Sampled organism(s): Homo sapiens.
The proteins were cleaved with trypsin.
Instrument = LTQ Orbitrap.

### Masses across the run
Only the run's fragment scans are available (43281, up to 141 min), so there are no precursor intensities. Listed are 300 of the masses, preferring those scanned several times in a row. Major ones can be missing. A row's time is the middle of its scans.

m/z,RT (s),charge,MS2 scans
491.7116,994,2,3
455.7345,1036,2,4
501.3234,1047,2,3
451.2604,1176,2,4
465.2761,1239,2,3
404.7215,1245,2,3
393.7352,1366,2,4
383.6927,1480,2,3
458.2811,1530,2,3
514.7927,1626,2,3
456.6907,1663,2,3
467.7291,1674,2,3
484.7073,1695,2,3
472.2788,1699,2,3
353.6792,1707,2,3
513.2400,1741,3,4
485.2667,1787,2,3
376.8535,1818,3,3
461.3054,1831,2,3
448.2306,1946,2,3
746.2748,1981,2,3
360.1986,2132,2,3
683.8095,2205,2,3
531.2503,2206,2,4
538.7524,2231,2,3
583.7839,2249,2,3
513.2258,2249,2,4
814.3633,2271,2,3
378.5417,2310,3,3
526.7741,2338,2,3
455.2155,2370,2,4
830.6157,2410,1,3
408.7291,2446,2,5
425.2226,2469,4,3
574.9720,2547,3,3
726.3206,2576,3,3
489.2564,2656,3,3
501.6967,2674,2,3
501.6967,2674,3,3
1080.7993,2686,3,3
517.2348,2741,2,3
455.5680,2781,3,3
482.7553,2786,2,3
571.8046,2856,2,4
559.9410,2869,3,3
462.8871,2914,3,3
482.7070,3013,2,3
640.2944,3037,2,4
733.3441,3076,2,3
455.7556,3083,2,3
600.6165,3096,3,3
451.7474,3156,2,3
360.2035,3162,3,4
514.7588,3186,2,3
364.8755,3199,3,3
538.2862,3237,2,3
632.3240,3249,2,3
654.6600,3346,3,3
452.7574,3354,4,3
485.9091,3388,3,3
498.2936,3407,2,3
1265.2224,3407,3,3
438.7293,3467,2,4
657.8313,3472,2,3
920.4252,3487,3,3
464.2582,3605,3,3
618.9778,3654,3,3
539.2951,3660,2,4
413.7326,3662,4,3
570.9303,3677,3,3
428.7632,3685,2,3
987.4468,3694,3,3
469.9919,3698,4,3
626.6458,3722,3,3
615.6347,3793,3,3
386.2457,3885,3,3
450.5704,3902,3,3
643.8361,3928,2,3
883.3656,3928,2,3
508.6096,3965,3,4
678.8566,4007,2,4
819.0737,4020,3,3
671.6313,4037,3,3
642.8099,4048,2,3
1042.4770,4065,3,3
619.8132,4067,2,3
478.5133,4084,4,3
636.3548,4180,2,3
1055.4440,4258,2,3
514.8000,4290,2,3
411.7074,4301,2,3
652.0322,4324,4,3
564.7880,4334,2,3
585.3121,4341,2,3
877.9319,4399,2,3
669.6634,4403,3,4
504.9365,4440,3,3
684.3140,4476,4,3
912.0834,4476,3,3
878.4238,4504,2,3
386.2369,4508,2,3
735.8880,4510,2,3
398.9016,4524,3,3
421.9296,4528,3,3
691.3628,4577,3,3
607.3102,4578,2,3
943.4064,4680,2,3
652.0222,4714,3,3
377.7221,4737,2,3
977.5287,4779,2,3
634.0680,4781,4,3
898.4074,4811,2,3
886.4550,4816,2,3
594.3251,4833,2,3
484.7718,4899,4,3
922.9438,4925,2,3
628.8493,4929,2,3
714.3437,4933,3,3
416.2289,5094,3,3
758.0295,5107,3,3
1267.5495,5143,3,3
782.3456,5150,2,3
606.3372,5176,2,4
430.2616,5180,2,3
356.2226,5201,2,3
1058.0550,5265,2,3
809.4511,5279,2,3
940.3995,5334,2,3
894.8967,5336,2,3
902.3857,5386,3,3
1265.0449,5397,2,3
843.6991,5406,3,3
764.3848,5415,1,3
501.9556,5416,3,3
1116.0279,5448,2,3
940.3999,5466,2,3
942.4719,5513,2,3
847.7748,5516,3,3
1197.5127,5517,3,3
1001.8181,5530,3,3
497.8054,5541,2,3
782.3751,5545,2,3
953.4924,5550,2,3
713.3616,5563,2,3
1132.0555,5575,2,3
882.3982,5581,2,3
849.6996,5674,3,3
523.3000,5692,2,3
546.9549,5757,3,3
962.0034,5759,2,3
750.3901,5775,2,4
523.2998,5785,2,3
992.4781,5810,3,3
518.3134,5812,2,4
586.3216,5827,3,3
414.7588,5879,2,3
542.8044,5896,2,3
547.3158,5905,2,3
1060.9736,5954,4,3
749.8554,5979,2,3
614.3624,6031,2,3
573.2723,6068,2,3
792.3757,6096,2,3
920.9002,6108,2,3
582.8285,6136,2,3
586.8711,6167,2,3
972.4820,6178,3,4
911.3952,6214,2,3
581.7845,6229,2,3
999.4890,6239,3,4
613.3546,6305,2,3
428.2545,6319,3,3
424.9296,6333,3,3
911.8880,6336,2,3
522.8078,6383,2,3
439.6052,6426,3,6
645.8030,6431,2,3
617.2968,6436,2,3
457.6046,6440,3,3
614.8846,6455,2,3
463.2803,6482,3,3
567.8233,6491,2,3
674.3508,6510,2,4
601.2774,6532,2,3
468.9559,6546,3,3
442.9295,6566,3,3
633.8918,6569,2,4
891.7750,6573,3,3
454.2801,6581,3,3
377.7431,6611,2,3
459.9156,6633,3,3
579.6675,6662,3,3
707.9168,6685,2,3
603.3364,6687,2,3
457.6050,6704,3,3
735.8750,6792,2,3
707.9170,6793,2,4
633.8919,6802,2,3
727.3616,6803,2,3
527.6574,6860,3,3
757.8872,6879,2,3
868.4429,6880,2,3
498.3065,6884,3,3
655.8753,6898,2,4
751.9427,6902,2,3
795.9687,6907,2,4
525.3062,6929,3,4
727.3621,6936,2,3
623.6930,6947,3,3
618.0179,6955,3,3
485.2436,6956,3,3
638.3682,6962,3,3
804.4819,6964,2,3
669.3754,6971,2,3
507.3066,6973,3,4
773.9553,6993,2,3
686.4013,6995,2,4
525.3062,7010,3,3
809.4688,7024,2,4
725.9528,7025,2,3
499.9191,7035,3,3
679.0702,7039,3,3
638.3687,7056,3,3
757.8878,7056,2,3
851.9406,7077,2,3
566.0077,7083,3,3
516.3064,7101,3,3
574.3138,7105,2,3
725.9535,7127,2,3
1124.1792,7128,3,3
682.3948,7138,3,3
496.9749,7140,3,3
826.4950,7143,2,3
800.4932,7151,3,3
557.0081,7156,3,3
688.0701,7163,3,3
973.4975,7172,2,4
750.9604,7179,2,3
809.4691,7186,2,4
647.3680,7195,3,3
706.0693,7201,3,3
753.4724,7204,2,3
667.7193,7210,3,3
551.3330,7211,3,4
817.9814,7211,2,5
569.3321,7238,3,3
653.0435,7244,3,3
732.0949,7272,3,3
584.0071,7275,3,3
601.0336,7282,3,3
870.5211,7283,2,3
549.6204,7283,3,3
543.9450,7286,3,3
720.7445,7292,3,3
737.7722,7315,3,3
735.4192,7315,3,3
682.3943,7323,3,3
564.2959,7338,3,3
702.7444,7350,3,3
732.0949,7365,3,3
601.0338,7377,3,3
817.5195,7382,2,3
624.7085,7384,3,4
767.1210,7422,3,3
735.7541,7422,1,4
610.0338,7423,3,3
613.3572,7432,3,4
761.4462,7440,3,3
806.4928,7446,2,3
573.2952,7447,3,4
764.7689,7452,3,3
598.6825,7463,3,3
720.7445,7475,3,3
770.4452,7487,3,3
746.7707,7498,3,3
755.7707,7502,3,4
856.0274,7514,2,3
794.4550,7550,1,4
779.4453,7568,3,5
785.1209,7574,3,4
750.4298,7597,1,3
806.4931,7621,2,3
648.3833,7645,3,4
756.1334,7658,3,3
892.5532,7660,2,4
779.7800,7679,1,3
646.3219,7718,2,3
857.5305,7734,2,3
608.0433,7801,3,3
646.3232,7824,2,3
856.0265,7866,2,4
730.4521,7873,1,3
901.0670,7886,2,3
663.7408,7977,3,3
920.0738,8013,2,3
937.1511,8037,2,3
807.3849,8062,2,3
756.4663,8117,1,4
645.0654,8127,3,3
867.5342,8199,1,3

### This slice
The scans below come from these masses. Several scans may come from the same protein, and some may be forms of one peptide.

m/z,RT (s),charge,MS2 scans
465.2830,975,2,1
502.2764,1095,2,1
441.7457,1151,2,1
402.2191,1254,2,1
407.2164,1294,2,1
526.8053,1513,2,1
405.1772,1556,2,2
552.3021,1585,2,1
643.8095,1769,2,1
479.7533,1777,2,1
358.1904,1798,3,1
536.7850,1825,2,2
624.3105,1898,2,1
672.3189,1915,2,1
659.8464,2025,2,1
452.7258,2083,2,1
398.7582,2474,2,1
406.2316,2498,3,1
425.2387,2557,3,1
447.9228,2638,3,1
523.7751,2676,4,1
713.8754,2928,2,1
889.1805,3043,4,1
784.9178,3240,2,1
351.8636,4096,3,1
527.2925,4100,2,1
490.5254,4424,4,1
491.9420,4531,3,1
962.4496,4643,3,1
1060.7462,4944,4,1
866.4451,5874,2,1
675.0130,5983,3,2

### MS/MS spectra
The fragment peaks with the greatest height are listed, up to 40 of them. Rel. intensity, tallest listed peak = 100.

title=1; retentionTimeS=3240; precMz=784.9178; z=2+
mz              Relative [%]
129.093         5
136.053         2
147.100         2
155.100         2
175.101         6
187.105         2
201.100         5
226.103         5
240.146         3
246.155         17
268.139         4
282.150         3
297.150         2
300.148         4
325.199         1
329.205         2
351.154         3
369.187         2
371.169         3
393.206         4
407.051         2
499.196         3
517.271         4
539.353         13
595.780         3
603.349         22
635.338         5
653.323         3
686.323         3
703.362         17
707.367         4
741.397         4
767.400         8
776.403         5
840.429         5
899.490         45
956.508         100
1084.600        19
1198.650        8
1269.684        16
Annotation: int. VS (187.11), y2+ (246.16), y8-NH3++ (393.21), y5+ (517.27), y13++ (635.34), b7-NH3+ (653.32), y7+ (703.36), b8+ (767.40), precursor-NH3++ (776.40), y9+ (899.49), y10+ (956.51), y11+ (1084.60), y12+ (1198.65), y13+ (1269.68)
Peptide call: EAVANKGPVSVGVDAR
Confidence in the match: 0.99
Other possibilities: n/a
Source protein: Cathepsin S (CTSS, P25774)

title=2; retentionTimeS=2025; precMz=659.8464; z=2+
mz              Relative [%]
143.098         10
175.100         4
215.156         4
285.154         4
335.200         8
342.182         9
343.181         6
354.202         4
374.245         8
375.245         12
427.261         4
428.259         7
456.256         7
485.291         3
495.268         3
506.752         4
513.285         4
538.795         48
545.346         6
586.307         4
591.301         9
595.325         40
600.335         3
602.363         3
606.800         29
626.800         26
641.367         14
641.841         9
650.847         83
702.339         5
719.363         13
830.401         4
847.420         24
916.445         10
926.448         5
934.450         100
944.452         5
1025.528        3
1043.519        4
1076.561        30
Annotation: y9++ (538.80), y5+ (591.30), y10++ (595.33), b5+ (600.34), precursor-H2O++ (650.85), y6-NH3+ (702.34), y6+ (719.36), y7-NH3+ (830.40), y7+ (847.42), y8-H2O+ (916.45), b8-H2O+ (926.45), y8+ (934.45), b8+ (944.45), b9-H2O+ (1025.53), b9+ (1043.52), y9+ (1076.56)
Peptide call: EIK(me)SQQSEVTR
Confidence in the match: 0.90
Other possibilities: n/a
Source protein: SH3 domain-binding glutamic acid-rich-like protein 3 (SH3BGRL3, Q9H299)

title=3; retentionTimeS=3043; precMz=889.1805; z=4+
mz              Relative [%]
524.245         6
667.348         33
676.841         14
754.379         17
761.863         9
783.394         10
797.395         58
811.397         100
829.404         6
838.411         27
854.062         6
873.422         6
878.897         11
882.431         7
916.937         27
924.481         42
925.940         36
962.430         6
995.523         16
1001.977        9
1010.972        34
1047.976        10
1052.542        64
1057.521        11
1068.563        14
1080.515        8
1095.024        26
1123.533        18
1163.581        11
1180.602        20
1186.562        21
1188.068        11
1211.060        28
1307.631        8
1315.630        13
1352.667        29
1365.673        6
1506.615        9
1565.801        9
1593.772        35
Annotation: int. P(ox)GPAGQ (524.25), y7+ (667.35), b14++ (676.84), y8+ (754.38), b16++ (761.86), b17++ (797.40), y9+ (811.40), b19-H2O++ (873.42), b19++ (882.43), b20-H2O++ (916.94), y10+ (924.48), b20++ (925.94), y11+ (995.52), b22-H2O++ (1001.98), b22++ (1010.97), y12+ (1052.54), b11+ (1068.56), b24++ (1095.02), b25++ (1123.53), y13-NH3+ (1163.58), y13+ (1180.60), b29++ (1315.63), b14+ (1352.67), y15+ (1365.67), b17+ (1593.77)
Peptide call: GAAGIKGH(ox)RGFP(ox)GNP(ox)GAP(ox)GSP(ox)GPAGQQGAIGSP(ox)GPAGPR
Confidence in the match: 0.35
Other possibilities: n/a
Source protein: Collagen alpha-1(III) chain (COL3A1, P02461), if the peptide is right

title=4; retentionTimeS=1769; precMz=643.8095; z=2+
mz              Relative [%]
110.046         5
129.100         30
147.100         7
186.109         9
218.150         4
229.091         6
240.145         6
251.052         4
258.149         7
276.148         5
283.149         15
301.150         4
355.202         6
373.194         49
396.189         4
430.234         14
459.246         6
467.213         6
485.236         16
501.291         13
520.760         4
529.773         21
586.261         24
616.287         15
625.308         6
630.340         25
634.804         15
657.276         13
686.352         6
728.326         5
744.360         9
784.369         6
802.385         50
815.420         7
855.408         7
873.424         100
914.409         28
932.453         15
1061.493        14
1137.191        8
Annotation: y1-H2O+ (129.10), y2+ (276.15), int. DGK (301.15), b4-H2O+ (396.19), b5-H2O+ (467.21), b5+ (485.24), y4+ (501.29), y10-H2O++ (520.76), y10++ (529.77), y5+ (630.34), precursor-H2O++ (634.80), b7+ (657.28), y7-H2O+ (784.37), y7+ (802.39), y8-H2O+ (855.41), y8+ (873.42), b9+ (914.41)
Peptide call: (ac)-ADGKAGDEKPEK
Confidence in the match: 0.99
Other possibilities: n/a
Source protein: PEST proteolytic signal-containing nuclear protein (PCNP, Q8WW12)

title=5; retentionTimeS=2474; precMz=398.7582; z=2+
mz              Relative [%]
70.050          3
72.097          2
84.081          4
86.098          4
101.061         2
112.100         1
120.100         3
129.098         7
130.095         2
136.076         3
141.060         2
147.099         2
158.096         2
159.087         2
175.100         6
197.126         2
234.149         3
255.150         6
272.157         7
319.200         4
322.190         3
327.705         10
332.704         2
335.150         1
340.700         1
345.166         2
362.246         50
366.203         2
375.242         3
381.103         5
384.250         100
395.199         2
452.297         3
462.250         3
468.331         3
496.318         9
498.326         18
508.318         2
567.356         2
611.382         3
Annotation: no ion series assigned
Peptide call: no peptide assigned

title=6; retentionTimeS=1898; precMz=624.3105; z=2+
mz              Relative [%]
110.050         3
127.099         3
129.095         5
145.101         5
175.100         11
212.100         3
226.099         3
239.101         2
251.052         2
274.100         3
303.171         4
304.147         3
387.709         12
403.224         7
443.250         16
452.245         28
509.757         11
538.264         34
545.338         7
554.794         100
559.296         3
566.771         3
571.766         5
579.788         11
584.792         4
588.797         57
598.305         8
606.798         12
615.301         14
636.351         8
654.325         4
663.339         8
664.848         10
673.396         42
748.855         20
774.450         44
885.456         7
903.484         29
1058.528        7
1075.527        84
Annotation: b3-H2O+ (212.10), int. TGD (274.10), y3+ (403.22), y8++ (452.25), y9++ (509.76), y10++ (538.26), y4+ (545.34), y11-H2O++ (579.79), y11++ (588.80), precursor-H2O++ (615.30), y6+ (673.40), y7+ (774.45), y8-H2O+ (885.46), y8+ (903.48), y10+ (1075.53)
Peptide call: ATGDETGAK(me)VER
Confidence in the match: 0.90
Other possibilities: n/a
Source protein: Small ribosomal subunit protein eS1 (RPS3A, P61247)

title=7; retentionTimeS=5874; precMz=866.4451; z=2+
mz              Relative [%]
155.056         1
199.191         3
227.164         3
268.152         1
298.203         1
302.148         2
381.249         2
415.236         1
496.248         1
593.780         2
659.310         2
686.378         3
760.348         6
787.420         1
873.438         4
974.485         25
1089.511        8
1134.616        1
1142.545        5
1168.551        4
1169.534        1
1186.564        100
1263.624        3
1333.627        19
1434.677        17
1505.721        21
Annotation: b4-H2O+ (381.25), y4+ (496.25), y10++ (593.78), y5+ (659.31), y6+ (760.35), y7+ (873.44), y8+ (974.49), y9+ (1089.51), y10-H2O+ (1168.55), y10-NH3+ (1169.53), y10+ (1186.56), y11+ (1333.63), y12+ (1434.68), y13+ (1505.72)
Peptide call: LIATFPDTLTYSAYR
Confidence in the match: 0.99
Other possibilities: n/a
Source protein: Integrin alpha-6 (ITGA6, P23229)

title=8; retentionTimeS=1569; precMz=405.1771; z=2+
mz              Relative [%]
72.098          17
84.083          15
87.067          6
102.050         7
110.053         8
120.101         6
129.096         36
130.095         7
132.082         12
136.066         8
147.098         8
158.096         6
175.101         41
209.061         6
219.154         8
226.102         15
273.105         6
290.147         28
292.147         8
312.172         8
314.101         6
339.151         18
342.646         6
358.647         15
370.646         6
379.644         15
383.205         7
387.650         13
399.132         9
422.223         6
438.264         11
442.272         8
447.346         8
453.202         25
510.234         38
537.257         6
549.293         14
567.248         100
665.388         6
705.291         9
Annotation: y1-NH3+ (158.10), y2+ (290.15), y6-H2O++ (339.15), y3+ (453.20), y4+ (510.23), y5+ (567.25)
Peptide call: NQGGYDR
Confidence in the match: 0.95
Other possibilities: n/a
Source protein: RNA-binding protein 3 (RBM3, P98179)

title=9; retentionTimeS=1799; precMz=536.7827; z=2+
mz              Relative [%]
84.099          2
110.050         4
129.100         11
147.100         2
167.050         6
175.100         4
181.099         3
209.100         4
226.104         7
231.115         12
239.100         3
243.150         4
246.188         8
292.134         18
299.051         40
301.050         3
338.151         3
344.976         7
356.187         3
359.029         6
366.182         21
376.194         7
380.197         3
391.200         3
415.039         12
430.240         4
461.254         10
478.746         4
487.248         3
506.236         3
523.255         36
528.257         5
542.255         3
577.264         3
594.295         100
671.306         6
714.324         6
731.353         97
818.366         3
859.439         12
Annotation: int. HA (209.10), y7++ (366.18), y4+ (376.19), b4-H2O+ (461.25), y9-NH3++ (478.75), y9++ (487.25), y5-NH3+ (506.24), y5+ (523.26), y6-NH3+ (577.26), y6+ (594.30), y7-NH3+ (714.32), y7+ (731.35), y8+ (859.44)
Peptide call: VNKHAFSGGR
Confidence in the match: 0.99
Other possibilities: n/a
Source protein: Tryptophan--tRNA ligase, cytoplasmic (WARS1, P23381)

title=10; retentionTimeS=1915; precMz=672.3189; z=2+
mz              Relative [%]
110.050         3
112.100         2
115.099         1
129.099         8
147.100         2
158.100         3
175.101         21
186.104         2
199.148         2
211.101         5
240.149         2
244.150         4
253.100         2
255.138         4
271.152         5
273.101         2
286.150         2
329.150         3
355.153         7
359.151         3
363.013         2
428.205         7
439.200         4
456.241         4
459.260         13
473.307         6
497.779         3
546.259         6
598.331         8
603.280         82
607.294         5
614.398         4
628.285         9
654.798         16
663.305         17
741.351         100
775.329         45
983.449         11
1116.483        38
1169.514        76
Annotation: b10++ (428.21), b5-NH3+ (439.20), y6+ (546.26), y7+ (603.28), y14-NH3++ (628.29), precursor-H2O++ (663.31), b8+ (741.35), y9+ (775.33), b12+ (983.45), y13+ (1116.48), b14+ (1169.51)
Peptide call: ARGGNIGDGGGAADR
Confidence in the match: 0.99
Other possibilities: n/a
Source protein: Transitional endoplasmic reticulum ATPase (VCP, P55072)

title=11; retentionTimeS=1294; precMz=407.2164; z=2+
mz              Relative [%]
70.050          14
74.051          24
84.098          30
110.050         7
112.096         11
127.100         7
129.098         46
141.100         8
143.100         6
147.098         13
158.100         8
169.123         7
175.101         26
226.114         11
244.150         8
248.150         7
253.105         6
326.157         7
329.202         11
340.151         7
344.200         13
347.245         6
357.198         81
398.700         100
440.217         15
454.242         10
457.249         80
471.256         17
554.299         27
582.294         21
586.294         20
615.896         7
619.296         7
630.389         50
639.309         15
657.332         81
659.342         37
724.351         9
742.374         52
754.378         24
Annotation: precursor-NH3++ (398.70), y4-NH3+ (440.22), b4+ (454.24), y4+ (457.25), a5+ (554.30), b5+ (582.29), y5+ (586.29), b6+ (639.31), y6+ (657.33)
Peptide call: RAEPQGR
Confidence in the match: 0.99
Other possibilities: n/a
Source protein: Telomerase RNA component interacting RNase (TRIR, Q9BQ61)

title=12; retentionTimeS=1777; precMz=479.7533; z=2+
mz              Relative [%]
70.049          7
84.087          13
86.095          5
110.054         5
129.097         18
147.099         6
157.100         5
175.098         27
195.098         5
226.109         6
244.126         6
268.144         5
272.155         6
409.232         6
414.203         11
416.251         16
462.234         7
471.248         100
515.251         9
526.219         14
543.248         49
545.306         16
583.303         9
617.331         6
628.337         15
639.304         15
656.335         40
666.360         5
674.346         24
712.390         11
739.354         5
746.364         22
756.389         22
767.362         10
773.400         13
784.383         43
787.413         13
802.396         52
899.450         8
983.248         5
Annotation: Imm-L/I (86.10), b2-NH3+ (268.14), b3+ (414.20), y3+ (416.25), precursor-NH3++ (471.25), a4+ (515.25), b4-NH3+ (526.22), b4+ (543.25), y4+ (545.31), a5+ (628.34), b5-NH3+ (639.30), b5+ (656.34), y5+ (674.35), b6-NH3+ (767.36), b6+ (784.38), y6+ (802.40)
Peptide call: RQEELQR
Confidence in the match: 0.99
Other possibilities: n/a
Source protein: Cytochrome c oxidase assembly factor 4 homolog, mitochondrial (COA4, Q9NYJ1) (or a close relative)

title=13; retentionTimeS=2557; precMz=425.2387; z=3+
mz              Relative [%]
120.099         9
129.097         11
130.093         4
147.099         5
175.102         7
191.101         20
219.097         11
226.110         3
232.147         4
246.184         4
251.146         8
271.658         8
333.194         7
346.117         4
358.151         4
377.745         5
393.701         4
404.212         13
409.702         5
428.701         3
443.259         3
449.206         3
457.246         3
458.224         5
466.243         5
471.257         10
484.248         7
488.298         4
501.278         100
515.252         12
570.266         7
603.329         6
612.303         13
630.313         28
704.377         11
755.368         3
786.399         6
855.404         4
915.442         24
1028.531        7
Annotation: y2+ (246.18), b6++ (393.70), a3+ (443.26), b7++ (458.22), b3+ (471.26), y4+ (488.30), y5+ (603.33), y6+ (704.38), b6+ (786.40), b7+ (915.44), b8+ (1028.53)
Peptide call: (cam)-RKEVTDEIVK
Confidence in the match: 0.40
Other possibilities: RK(cam)EVTDEIVK, probability 0.20; RKE(cam)VTDEIVK, probability 0.15
These differ only in where the modification sits.
Source protein: Tryptophan--tRNA ligase, cytoplasmic (WARS1, P23381), if the peptide is right

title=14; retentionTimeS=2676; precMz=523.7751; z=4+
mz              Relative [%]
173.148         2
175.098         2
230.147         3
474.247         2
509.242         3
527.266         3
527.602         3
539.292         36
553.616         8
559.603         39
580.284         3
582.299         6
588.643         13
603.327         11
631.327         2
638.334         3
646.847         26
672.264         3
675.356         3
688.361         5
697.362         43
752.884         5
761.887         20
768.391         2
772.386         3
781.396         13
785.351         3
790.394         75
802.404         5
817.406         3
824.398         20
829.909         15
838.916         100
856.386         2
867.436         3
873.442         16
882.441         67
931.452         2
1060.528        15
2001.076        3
Annotation: int. TK (230.15), y5+ (509.24), y15+++ (527.27), y15+++ 13C (527.60), y10++ (539.29), y6+ (580.28), y17+++ (588.64), y11++ (603.33), y18+++ (631.33), y12-NH3++ (638.33), y12++ (646.85), y13-H2O++ (688.36), y13++ (697.36), y14-H2O++ (752.88), y14++ (761.89), y15-H2O++ (781.40), y15++ (790.39), y8+ (824.40), y16-H2O++ (829.91), y16++ (838.92), y17-H2O++ (873.44), y17++ (882.44), y10-NH3+ (1060.53)
Peptide call: VTKSPGETSKPRPFAGGGYR
Confidence in the match: 0.99
Other possibilities: n/a
Source protein: NSFL1 cofactor p47 (NSFL1C, Q9UNZ2)

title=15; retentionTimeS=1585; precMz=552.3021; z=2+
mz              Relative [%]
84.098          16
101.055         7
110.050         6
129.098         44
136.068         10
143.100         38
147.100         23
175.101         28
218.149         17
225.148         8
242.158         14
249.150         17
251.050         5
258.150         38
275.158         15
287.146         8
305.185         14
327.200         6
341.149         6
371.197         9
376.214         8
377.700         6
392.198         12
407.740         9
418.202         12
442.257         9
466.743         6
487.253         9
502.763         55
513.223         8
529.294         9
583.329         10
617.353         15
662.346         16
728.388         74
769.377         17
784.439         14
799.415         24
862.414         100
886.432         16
Annotation: y2+ (218.15), y3+ (305.19), y4+ (376.21), b4+ (442.26), y5-NH3+ (487.25), y10++ (502.76), b5+ (529.29), y7+ (662.35), b7+ (728.39), b8+ (799.42), y9+ (862.41)
Peptide call: VK(me)AESAQASAK
Confidence in the match: 0.90
Other possibilities: n/a
Source protein: Guanylate-binding protein 1 (GBP1, P32455) (or a close relative)

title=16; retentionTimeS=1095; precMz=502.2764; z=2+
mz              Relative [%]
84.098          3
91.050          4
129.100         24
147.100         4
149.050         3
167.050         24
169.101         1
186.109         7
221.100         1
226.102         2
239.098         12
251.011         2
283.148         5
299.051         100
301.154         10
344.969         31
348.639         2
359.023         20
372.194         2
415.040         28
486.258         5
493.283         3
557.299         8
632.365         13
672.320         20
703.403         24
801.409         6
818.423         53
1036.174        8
Annotation: y1-H2O+ (129.10), b3+ (301.15), b4+ (372.19), precursor-H2O++ (493.28), y6+ (632.37), y7+ (703.40), y8-NH3+ (801.41), y8+ (818.42)
Peptide call: GKDASGNKVK
Confidence in the match: 0.90
Other possibilities: n/a
Source protein: Phosphoglycerate kinase 1 (PGK1, P00558)

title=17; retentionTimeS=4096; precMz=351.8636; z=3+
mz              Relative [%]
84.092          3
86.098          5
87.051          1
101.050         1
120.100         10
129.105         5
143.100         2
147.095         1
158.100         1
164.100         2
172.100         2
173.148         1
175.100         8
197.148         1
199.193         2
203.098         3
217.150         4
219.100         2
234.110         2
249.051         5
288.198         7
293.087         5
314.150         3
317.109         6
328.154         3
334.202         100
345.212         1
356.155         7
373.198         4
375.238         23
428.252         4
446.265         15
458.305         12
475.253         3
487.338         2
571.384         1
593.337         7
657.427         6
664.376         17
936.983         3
Annotation: Imm-L/I (86.10), y2+ (288.20), y3+ (375.24), y4-H2O+ (428.25), y4+ (446.27), y5+ (593.34), y6+ (664.38)
Peptide call: NFKAFASLR
Confidence in the match: 0.99
Other possibilities: n/a
Source protein: Large ribosomal subunit protein eL13 (RPL13, P26373)

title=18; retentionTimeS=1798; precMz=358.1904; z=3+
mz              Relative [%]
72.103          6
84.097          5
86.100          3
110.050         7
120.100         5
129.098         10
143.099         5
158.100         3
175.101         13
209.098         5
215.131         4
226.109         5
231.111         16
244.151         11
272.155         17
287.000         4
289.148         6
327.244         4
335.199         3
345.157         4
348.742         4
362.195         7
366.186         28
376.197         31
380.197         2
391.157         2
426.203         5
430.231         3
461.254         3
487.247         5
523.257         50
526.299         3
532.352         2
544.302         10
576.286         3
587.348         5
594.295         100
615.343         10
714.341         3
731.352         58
Same neutral mass as scan 9, at another charge and at about the same time. The peaks in common include scan 9's y4+, y5+, y6+, y7+, y7++ and y9++.
Annotation: y7++ (366.19), y4+ (376.20), y8++ (430.23), b4-H2O+ (461.25), y9++ (487.25), y5+ (523.26), y6-H2O+ (576.29), y6+ (594.30), y7-NH3+ (714.34), y7+ (731.35)
Peptide call: VNKHAFSGGR
Confidence in the match: 0.99
Other possibilities: n/a
Source protein: Tryptophan--tRNA ligase, cytoplasmic (WARS1, P23381)

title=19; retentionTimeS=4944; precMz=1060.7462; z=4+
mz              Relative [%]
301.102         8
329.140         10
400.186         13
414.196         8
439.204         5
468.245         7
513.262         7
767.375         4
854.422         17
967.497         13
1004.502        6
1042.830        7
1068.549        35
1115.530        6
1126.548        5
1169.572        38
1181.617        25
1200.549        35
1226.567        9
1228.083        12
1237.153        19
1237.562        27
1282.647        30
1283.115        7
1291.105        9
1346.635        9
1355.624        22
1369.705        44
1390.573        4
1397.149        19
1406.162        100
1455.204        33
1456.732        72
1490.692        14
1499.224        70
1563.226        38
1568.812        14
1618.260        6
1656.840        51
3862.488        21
Annotation: b3+ (329.14), b4+ (400.19), int. DNAL (414.20), b5+ (513.26), b8-H2O+ (767.38), y7+ (854.42), y8+ (967.50), y18++ (1004.50), y28+++ (1042.83), y9+ (1068.55), y21++ (1169.57), y10+ (1181.62), y33+++ (1200.55), y23++ (1291.11), y24-H2O++ (1346.64), y24++ (1355.62), y12+ (1369.71), y25-H2O++ (1397.15), y25++ (1406.16), y13+ (1456.73), y27-NH3++ (1490.69), y27++ (1499.22), y15+ (1656.84)
Peptide call: VDNALQSGNSQESVTEQDSKDSTYSLSSTLTLSK(me)ADYEK
Confidence in the match: 0.30
Other possibilities: n/a
Source protein: Immunoglobulin kappa constant (IGKC, P01834) (or a close relative), if the peptide is right

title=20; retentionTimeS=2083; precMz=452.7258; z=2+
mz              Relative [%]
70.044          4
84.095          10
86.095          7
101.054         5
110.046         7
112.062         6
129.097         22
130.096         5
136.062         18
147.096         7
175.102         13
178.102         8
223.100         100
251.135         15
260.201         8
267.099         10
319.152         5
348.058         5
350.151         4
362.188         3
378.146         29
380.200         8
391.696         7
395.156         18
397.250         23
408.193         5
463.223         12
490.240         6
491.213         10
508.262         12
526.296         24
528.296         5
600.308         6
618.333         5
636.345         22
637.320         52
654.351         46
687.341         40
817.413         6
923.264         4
Annotation: Imm-L/I (86.10), y2+ (260.20), y3+ (397.25), y4+ (526.30), y5-H2O+ (636.35), y5-NH3+ (637.32), y5+ (654.35), y6+ (817.41)
Peptide call: SYQEHLK
Confidence in the match: 0.99
Other possibilities: n/a
Source protein: Guanylate-binding protein 1 (GBP1, P32455)

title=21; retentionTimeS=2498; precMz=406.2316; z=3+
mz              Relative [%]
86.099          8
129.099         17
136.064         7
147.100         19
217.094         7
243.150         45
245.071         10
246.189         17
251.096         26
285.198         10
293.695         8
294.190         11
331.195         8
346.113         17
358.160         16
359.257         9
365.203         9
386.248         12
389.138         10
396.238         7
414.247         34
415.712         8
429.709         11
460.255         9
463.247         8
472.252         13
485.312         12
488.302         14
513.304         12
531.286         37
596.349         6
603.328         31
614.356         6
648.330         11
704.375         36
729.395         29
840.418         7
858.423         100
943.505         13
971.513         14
Annotation: Imm-L/I (86.10), y1-H2O+ (129.10), b2+ (285.20), int. DEI (358.16), y3+ (359.26), b6++ (365.20), a3+ (386.25), b3-H2O+ (396.24), b3+ (414.25), b7++ (429.71), a4+ (485.31), y4+ (488.30), b4+ (513.30), b5-H2O+ (596.35), y5+ (603.33), b5+ (614.36), y6+ (704.38), b6+ (729.40), b7-H2O+ (840.42), b7+ (858.42), a8+ (943.51), b8+ (971.51)
Peptide call: RKEVTDEIVK
Confidence in the match: 0.99
Other possibilities: n/a
Source protein: Tryptophan--tRNA ligase, cytoplasmic (WARS1, P23381)

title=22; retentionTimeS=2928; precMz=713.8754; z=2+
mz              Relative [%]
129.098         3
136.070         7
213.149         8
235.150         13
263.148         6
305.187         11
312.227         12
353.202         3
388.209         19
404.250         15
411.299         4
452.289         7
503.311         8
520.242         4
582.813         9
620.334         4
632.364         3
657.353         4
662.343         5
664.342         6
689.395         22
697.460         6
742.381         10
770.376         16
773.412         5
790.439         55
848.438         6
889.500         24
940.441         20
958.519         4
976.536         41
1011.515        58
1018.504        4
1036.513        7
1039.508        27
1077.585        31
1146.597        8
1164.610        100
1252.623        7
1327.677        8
Annotation: b5-H2O+ (520.24), y11++ (582.81), y5+ (632.36), y12++ (664.34), y6+ (689.40), y7-NH3+ (773.41), y7+ (790.44), y8+ (889.50), y9-H2O+ (958.52), y9+ (976.54), y10+ (1077.59), y11-H2O+ (1146.60), y11+ (1164.61), y12+ (1327.68)
Peptide call: VYSTSVTGSREIK
Confidence in the match: 0.99
Other possibilities: n/a
Source protein: SH3 domain-binding glutamic acid-rich-like protein 3 (SH3BGRL3, Q9H299)

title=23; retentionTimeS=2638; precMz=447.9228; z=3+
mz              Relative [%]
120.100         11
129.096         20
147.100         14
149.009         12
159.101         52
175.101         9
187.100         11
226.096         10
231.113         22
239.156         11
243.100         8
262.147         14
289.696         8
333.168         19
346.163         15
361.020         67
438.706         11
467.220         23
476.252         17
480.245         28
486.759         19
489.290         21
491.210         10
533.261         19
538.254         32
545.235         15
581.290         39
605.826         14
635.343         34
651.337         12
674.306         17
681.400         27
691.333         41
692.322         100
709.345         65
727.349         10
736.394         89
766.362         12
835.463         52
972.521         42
Annotation: b8-NH3++ (476.25), y8++ (486.76), b4-H2O+ (489.29), y5+ (635.34), y6+ (736.39), y7+ (835.46), y8+ (972.52)
Peptide call: IQKHVTFNQVK
Confidence in the match: 0.90
Other possibilities: n/a
Source protein: Tryptophan--tRNA ligase, cytoplasmic (WARS1, P23381)

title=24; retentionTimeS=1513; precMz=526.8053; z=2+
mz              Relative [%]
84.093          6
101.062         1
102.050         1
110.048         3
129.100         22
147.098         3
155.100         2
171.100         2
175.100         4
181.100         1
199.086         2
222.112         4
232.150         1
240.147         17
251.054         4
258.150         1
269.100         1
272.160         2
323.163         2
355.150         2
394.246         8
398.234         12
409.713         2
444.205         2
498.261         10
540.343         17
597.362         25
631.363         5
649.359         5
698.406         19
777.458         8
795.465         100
Annotation: y1-H2O+ (129.10), y8++ (398.23), y5+ (540.34), y6+ (597.36), y7+ (698.41), y8-H2O+ (777.46), y8+ (795.47)
Peptide call: EKPTGPPAKK
Confidence in the match: 0.90
Other possibilities: n/a
Source protein: Allograft inflammatory factor 1 (AIF1, P55008)

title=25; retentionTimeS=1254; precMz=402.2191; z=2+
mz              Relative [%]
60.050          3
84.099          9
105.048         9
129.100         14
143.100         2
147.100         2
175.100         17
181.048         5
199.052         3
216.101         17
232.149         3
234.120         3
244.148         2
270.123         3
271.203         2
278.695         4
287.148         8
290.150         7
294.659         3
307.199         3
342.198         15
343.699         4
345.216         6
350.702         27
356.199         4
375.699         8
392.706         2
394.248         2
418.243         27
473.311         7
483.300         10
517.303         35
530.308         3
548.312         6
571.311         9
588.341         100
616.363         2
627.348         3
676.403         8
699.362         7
Annotation: b2+ (216.10), y2+ (290.15), y3+ (418.24), y4+ (517.30), y5-NH3+ (571.31), y5+ (588.34)
Peptide call: SQAVKDR
Confidence in the match: 0.85
Other possibilities: n/a
Source protein: Actin-related protein 2/3 complex subunit 5 (ARPC5, O15511)

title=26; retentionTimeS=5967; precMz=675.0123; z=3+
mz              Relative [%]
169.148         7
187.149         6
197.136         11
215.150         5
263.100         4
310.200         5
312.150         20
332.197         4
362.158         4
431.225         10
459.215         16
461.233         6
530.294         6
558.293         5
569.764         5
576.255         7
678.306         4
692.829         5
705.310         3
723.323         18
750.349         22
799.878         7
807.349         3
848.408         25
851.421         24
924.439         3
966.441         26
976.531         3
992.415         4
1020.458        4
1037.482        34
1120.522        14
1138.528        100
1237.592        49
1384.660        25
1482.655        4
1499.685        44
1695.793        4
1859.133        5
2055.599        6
Annotation: int. DF (263.10), int. PVD (312.15), int. PVDF (459.22), y4+ (461.23), y10++ (569.76), y5+ (576.26), y12++ (692.83), y6-H2O+ (705.31), y6+ (723.32), y13++ (750.35), y14++ (799.88), y15++ (848.41), y7+ (851.42), y8+ (966.44), y9-NH3+ (1020.46), y9+ (1037.48), y10-H2O+ (1120.52), y10+ (1138.53), y11+ (1237.59), y12+ (1384.66), y13-NH3+ (1482.66), y13+ (1499.69), y15+ (1695.79)
Peptide call: ITLPVDFVTADKFDENAK
Confidence in the match: 0.99
Other possibilities: n/a
Source protein: Phosphoglycerate kinase 1 (PGK1, P00558)

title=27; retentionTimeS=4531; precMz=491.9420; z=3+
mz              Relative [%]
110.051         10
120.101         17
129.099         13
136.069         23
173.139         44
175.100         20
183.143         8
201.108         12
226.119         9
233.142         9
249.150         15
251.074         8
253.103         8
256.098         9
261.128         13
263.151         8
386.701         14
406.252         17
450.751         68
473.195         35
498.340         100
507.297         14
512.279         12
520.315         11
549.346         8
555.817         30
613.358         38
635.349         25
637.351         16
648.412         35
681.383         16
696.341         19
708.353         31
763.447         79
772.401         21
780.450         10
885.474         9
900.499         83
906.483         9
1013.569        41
Annotation: y7++ (450.75), y8++ (507.30), y4+ (549.35), y9++ (555.82), y10++ (637.35), y5+ (648.41), y6+ (763.45), y7+ (900.50), y8+ (1013.57)
Peptide call: SIYPLHDVFVRK
Confidence in the match: 0.99
Other possibilities: n/a
Source protein: Small ribosomal subunit protein eS1 (RPS3A, P61247)

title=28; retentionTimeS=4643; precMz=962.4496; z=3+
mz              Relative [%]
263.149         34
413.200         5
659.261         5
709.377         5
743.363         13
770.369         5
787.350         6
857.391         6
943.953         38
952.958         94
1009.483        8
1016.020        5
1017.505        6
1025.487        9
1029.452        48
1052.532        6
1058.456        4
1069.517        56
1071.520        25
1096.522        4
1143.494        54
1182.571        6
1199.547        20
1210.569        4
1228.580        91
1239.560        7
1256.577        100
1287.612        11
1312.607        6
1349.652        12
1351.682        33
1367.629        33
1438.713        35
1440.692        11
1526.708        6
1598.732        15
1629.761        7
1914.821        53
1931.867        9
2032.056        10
Annotation: int. PLSD (413.20), b7+ (770.37), b10+ (1029.45), y10-NH3+ (1069.52), b11+ (1143.49), a12+ (1228.58), b12-NH3+ (1239.56), b12+ (1256.58), y13+ (1287.61), b16+ (1598.73), y17+ (1629.76), b20+ (1914.82)
Peptide call: VVGDRENGSDNLPSSAGSGDKPLSDPAPF
Confidence in the match: 0.90
Other possibilities: n/a
Source protein: Tumor protein D54 (TPD52L2, O43399)

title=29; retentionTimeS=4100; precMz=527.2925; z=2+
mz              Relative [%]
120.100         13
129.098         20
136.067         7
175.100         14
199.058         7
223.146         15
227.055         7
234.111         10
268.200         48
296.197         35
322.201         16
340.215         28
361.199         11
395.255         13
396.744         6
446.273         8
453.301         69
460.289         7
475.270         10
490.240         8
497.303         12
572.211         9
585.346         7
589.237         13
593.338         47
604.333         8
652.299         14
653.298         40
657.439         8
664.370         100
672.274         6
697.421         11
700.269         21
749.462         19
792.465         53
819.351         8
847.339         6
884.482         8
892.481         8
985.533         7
Same neutral mass as scan 17, in a different charge state and at about the same time. The peaks in common include scan 17's y4+, y5+ and y6+.
Annotation: y7++ (396.74), y4+ (446.27), y5+ (593.34), y6+ (664.37), y7+ (792.47)
Peptide call: NFKAFASLR
Confidence in the match: 0.98
Other possibilities: n/a
Source protein: Large ribosomal subunit protein eL13 (RPL13, P26373)

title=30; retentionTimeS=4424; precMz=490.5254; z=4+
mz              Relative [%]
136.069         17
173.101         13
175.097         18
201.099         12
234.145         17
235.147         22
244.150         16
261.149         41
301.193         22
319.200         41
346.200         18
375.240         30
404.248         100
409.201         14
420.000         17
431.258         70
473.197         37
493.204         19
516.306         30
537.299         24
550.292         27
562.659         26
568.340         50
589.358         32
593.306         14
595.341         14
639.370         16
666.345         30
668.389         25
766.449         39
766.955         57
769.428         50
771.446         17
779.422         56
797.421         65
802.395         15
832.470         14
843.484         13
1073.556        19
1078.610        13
Annotation: no ion series assigned
Peptide call: not identified

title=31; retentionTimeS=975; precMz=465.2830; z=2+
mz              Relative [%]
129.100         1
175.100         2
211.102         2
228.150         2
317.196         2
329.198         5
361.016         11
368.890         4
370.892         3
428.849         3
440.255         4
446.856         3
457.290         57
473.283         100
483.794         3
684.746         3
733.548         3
Annotation: no ion series assigned
Peptide call: no confident match

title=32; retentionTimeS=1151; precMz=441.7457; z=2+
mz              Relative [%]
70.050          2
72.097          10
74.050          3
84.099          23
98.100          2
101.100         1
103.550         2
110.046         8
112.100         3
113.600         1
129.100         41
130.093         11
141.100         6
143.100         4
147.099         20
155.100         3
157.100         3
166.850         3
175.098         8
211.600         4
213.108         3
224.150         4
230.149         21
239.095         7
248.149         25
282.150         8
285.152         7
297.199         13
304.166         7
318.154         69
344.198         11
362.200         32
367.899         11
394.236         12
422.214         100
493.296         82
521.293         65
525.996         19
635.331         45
Annotation: y2-H2O+ (230.15), y3-H2O+ (344.20), y3+ (362.20), a3+ (394.24), a4+ (493.30), b4+ (521.29), b5+ (635.33)
Peptide call: RQHVNTK
Confidence in the match: 0.45
Other possibilities: n/a
Source protein: Integrin alpha-6 (ITGA6, P23229), if the peptide is right

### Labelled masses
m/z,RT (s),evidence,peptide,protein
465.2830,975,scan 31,unknown,-
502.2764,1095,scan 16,GKDASGNKVK,PGK1
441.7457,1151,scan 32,RQHVNTK (only a guess),"ITGA6, if the peptide is right"
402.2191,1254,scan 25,SQAVKDR,ARPC5
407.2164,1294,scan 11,RAEPQGR,TRIR
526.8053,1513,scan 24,EKPTGPPAKK,AIF1
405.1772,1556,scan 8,NQGGYDR,RBM3
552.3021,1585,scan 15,VK(me)AESAQASAK,GBP1 (or a close relative)
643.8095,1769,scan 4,(ac)-ADGKAGDEKPEK,PCNP
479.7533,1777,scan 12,RQEELQR,COA4 (or a close relative)
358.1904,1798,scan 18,VNKHAFSGGR,WARS1
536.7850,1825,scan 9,VNKHAFSGGR,WARS1
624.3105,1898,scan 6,ATGDETGAK(me)VER,RPS3A
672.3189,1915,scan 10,ARGGNIGDGGGAADR,VCP
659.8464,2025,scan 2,EIK(me)SQQSEVTR,SH3BGRL3
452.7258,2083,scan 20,SYQEHLK,GBP1
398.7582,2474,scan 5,unknown,-
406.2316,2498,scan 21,RKEVTDEIVK,WARS1
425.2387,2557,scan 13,(cam)-RKEVTDEIVK (only a guess),"WARS1, if the peptide is right"
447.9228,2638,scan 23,IQKHVTFNQVK,WARS1
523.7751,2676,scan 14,VTKSPGETSKPRPFAGGGYR,NSFL1C
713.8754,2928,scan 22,VYSTSVTGSREIK,SH3BGRL3
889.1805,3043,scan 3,GAAGIKGH(ox)RGFP(ox)GNP(ox)GAP(ox)GSP(ox)GPAGQQGAIGSP(ox)GPAGPR (only a guess),"COL3A1, if the peptide is right"
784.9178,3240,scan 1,EAVANKGPVSVGVDAR,CTSS
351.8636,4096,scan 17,NFKAFASLR,RPL13
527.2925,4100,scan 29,NFKAFASLR,RPL13
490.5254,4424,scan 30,unknown,-
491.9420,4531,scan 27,SIYPLHDVFVRK,RPS3A
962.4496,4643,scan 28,VVGDRENGSDNLPSSAGSGDKPLSDPAPF,TPD52L2
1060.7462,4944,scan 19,VDNALQSGNSQESVTEQDSKDSTYSLSSTLTLSK(me)ADYEK (only a guess),"IGKC (or a close relative), if the peptide is right"
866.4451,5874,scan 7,LIATFPDTLTYSAYR,ITGA6
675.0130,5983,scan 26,ITLPVDFVTADKFDENAK,PGK1

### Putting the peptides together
- Scans 2 and 22: 2 peptides of SH3 domain-binding glutamic acid-rich-like protein 3 (SH3BGRL3, Q9H299). These scans cover residues 6-26 of its 93 residues.
- Scans 6 and 27: 2 peptides of Small ribosomal subunit protein eS1 (RPS3A, P61247). These scans cover residues 203-214 and 241-252 of its 264 residues.
- Scans 9, 18, 21 and 23: 3 peptides of Tryptophan--tRNA ligase, cytoplasmic (WARS1, P23381). These scans cover residues 254-264, 372-381 and 449-458 of its 471 residues. Scan 13 may belong here too.
- Scans 15 and 20: 2 peptides of Guanylate-binding protein 1 (GBP1, P32455). These scans cover residues 494-504 and 523-529 of its 592 residues. 1 of the peptides could also come from a close relative.
- Scans 16 and 26: 2 peptides of Phosphoglycerate kinase 1 (PGK1, P00558). These scans cover residues 132-141 and 280-297 of its 417 residues.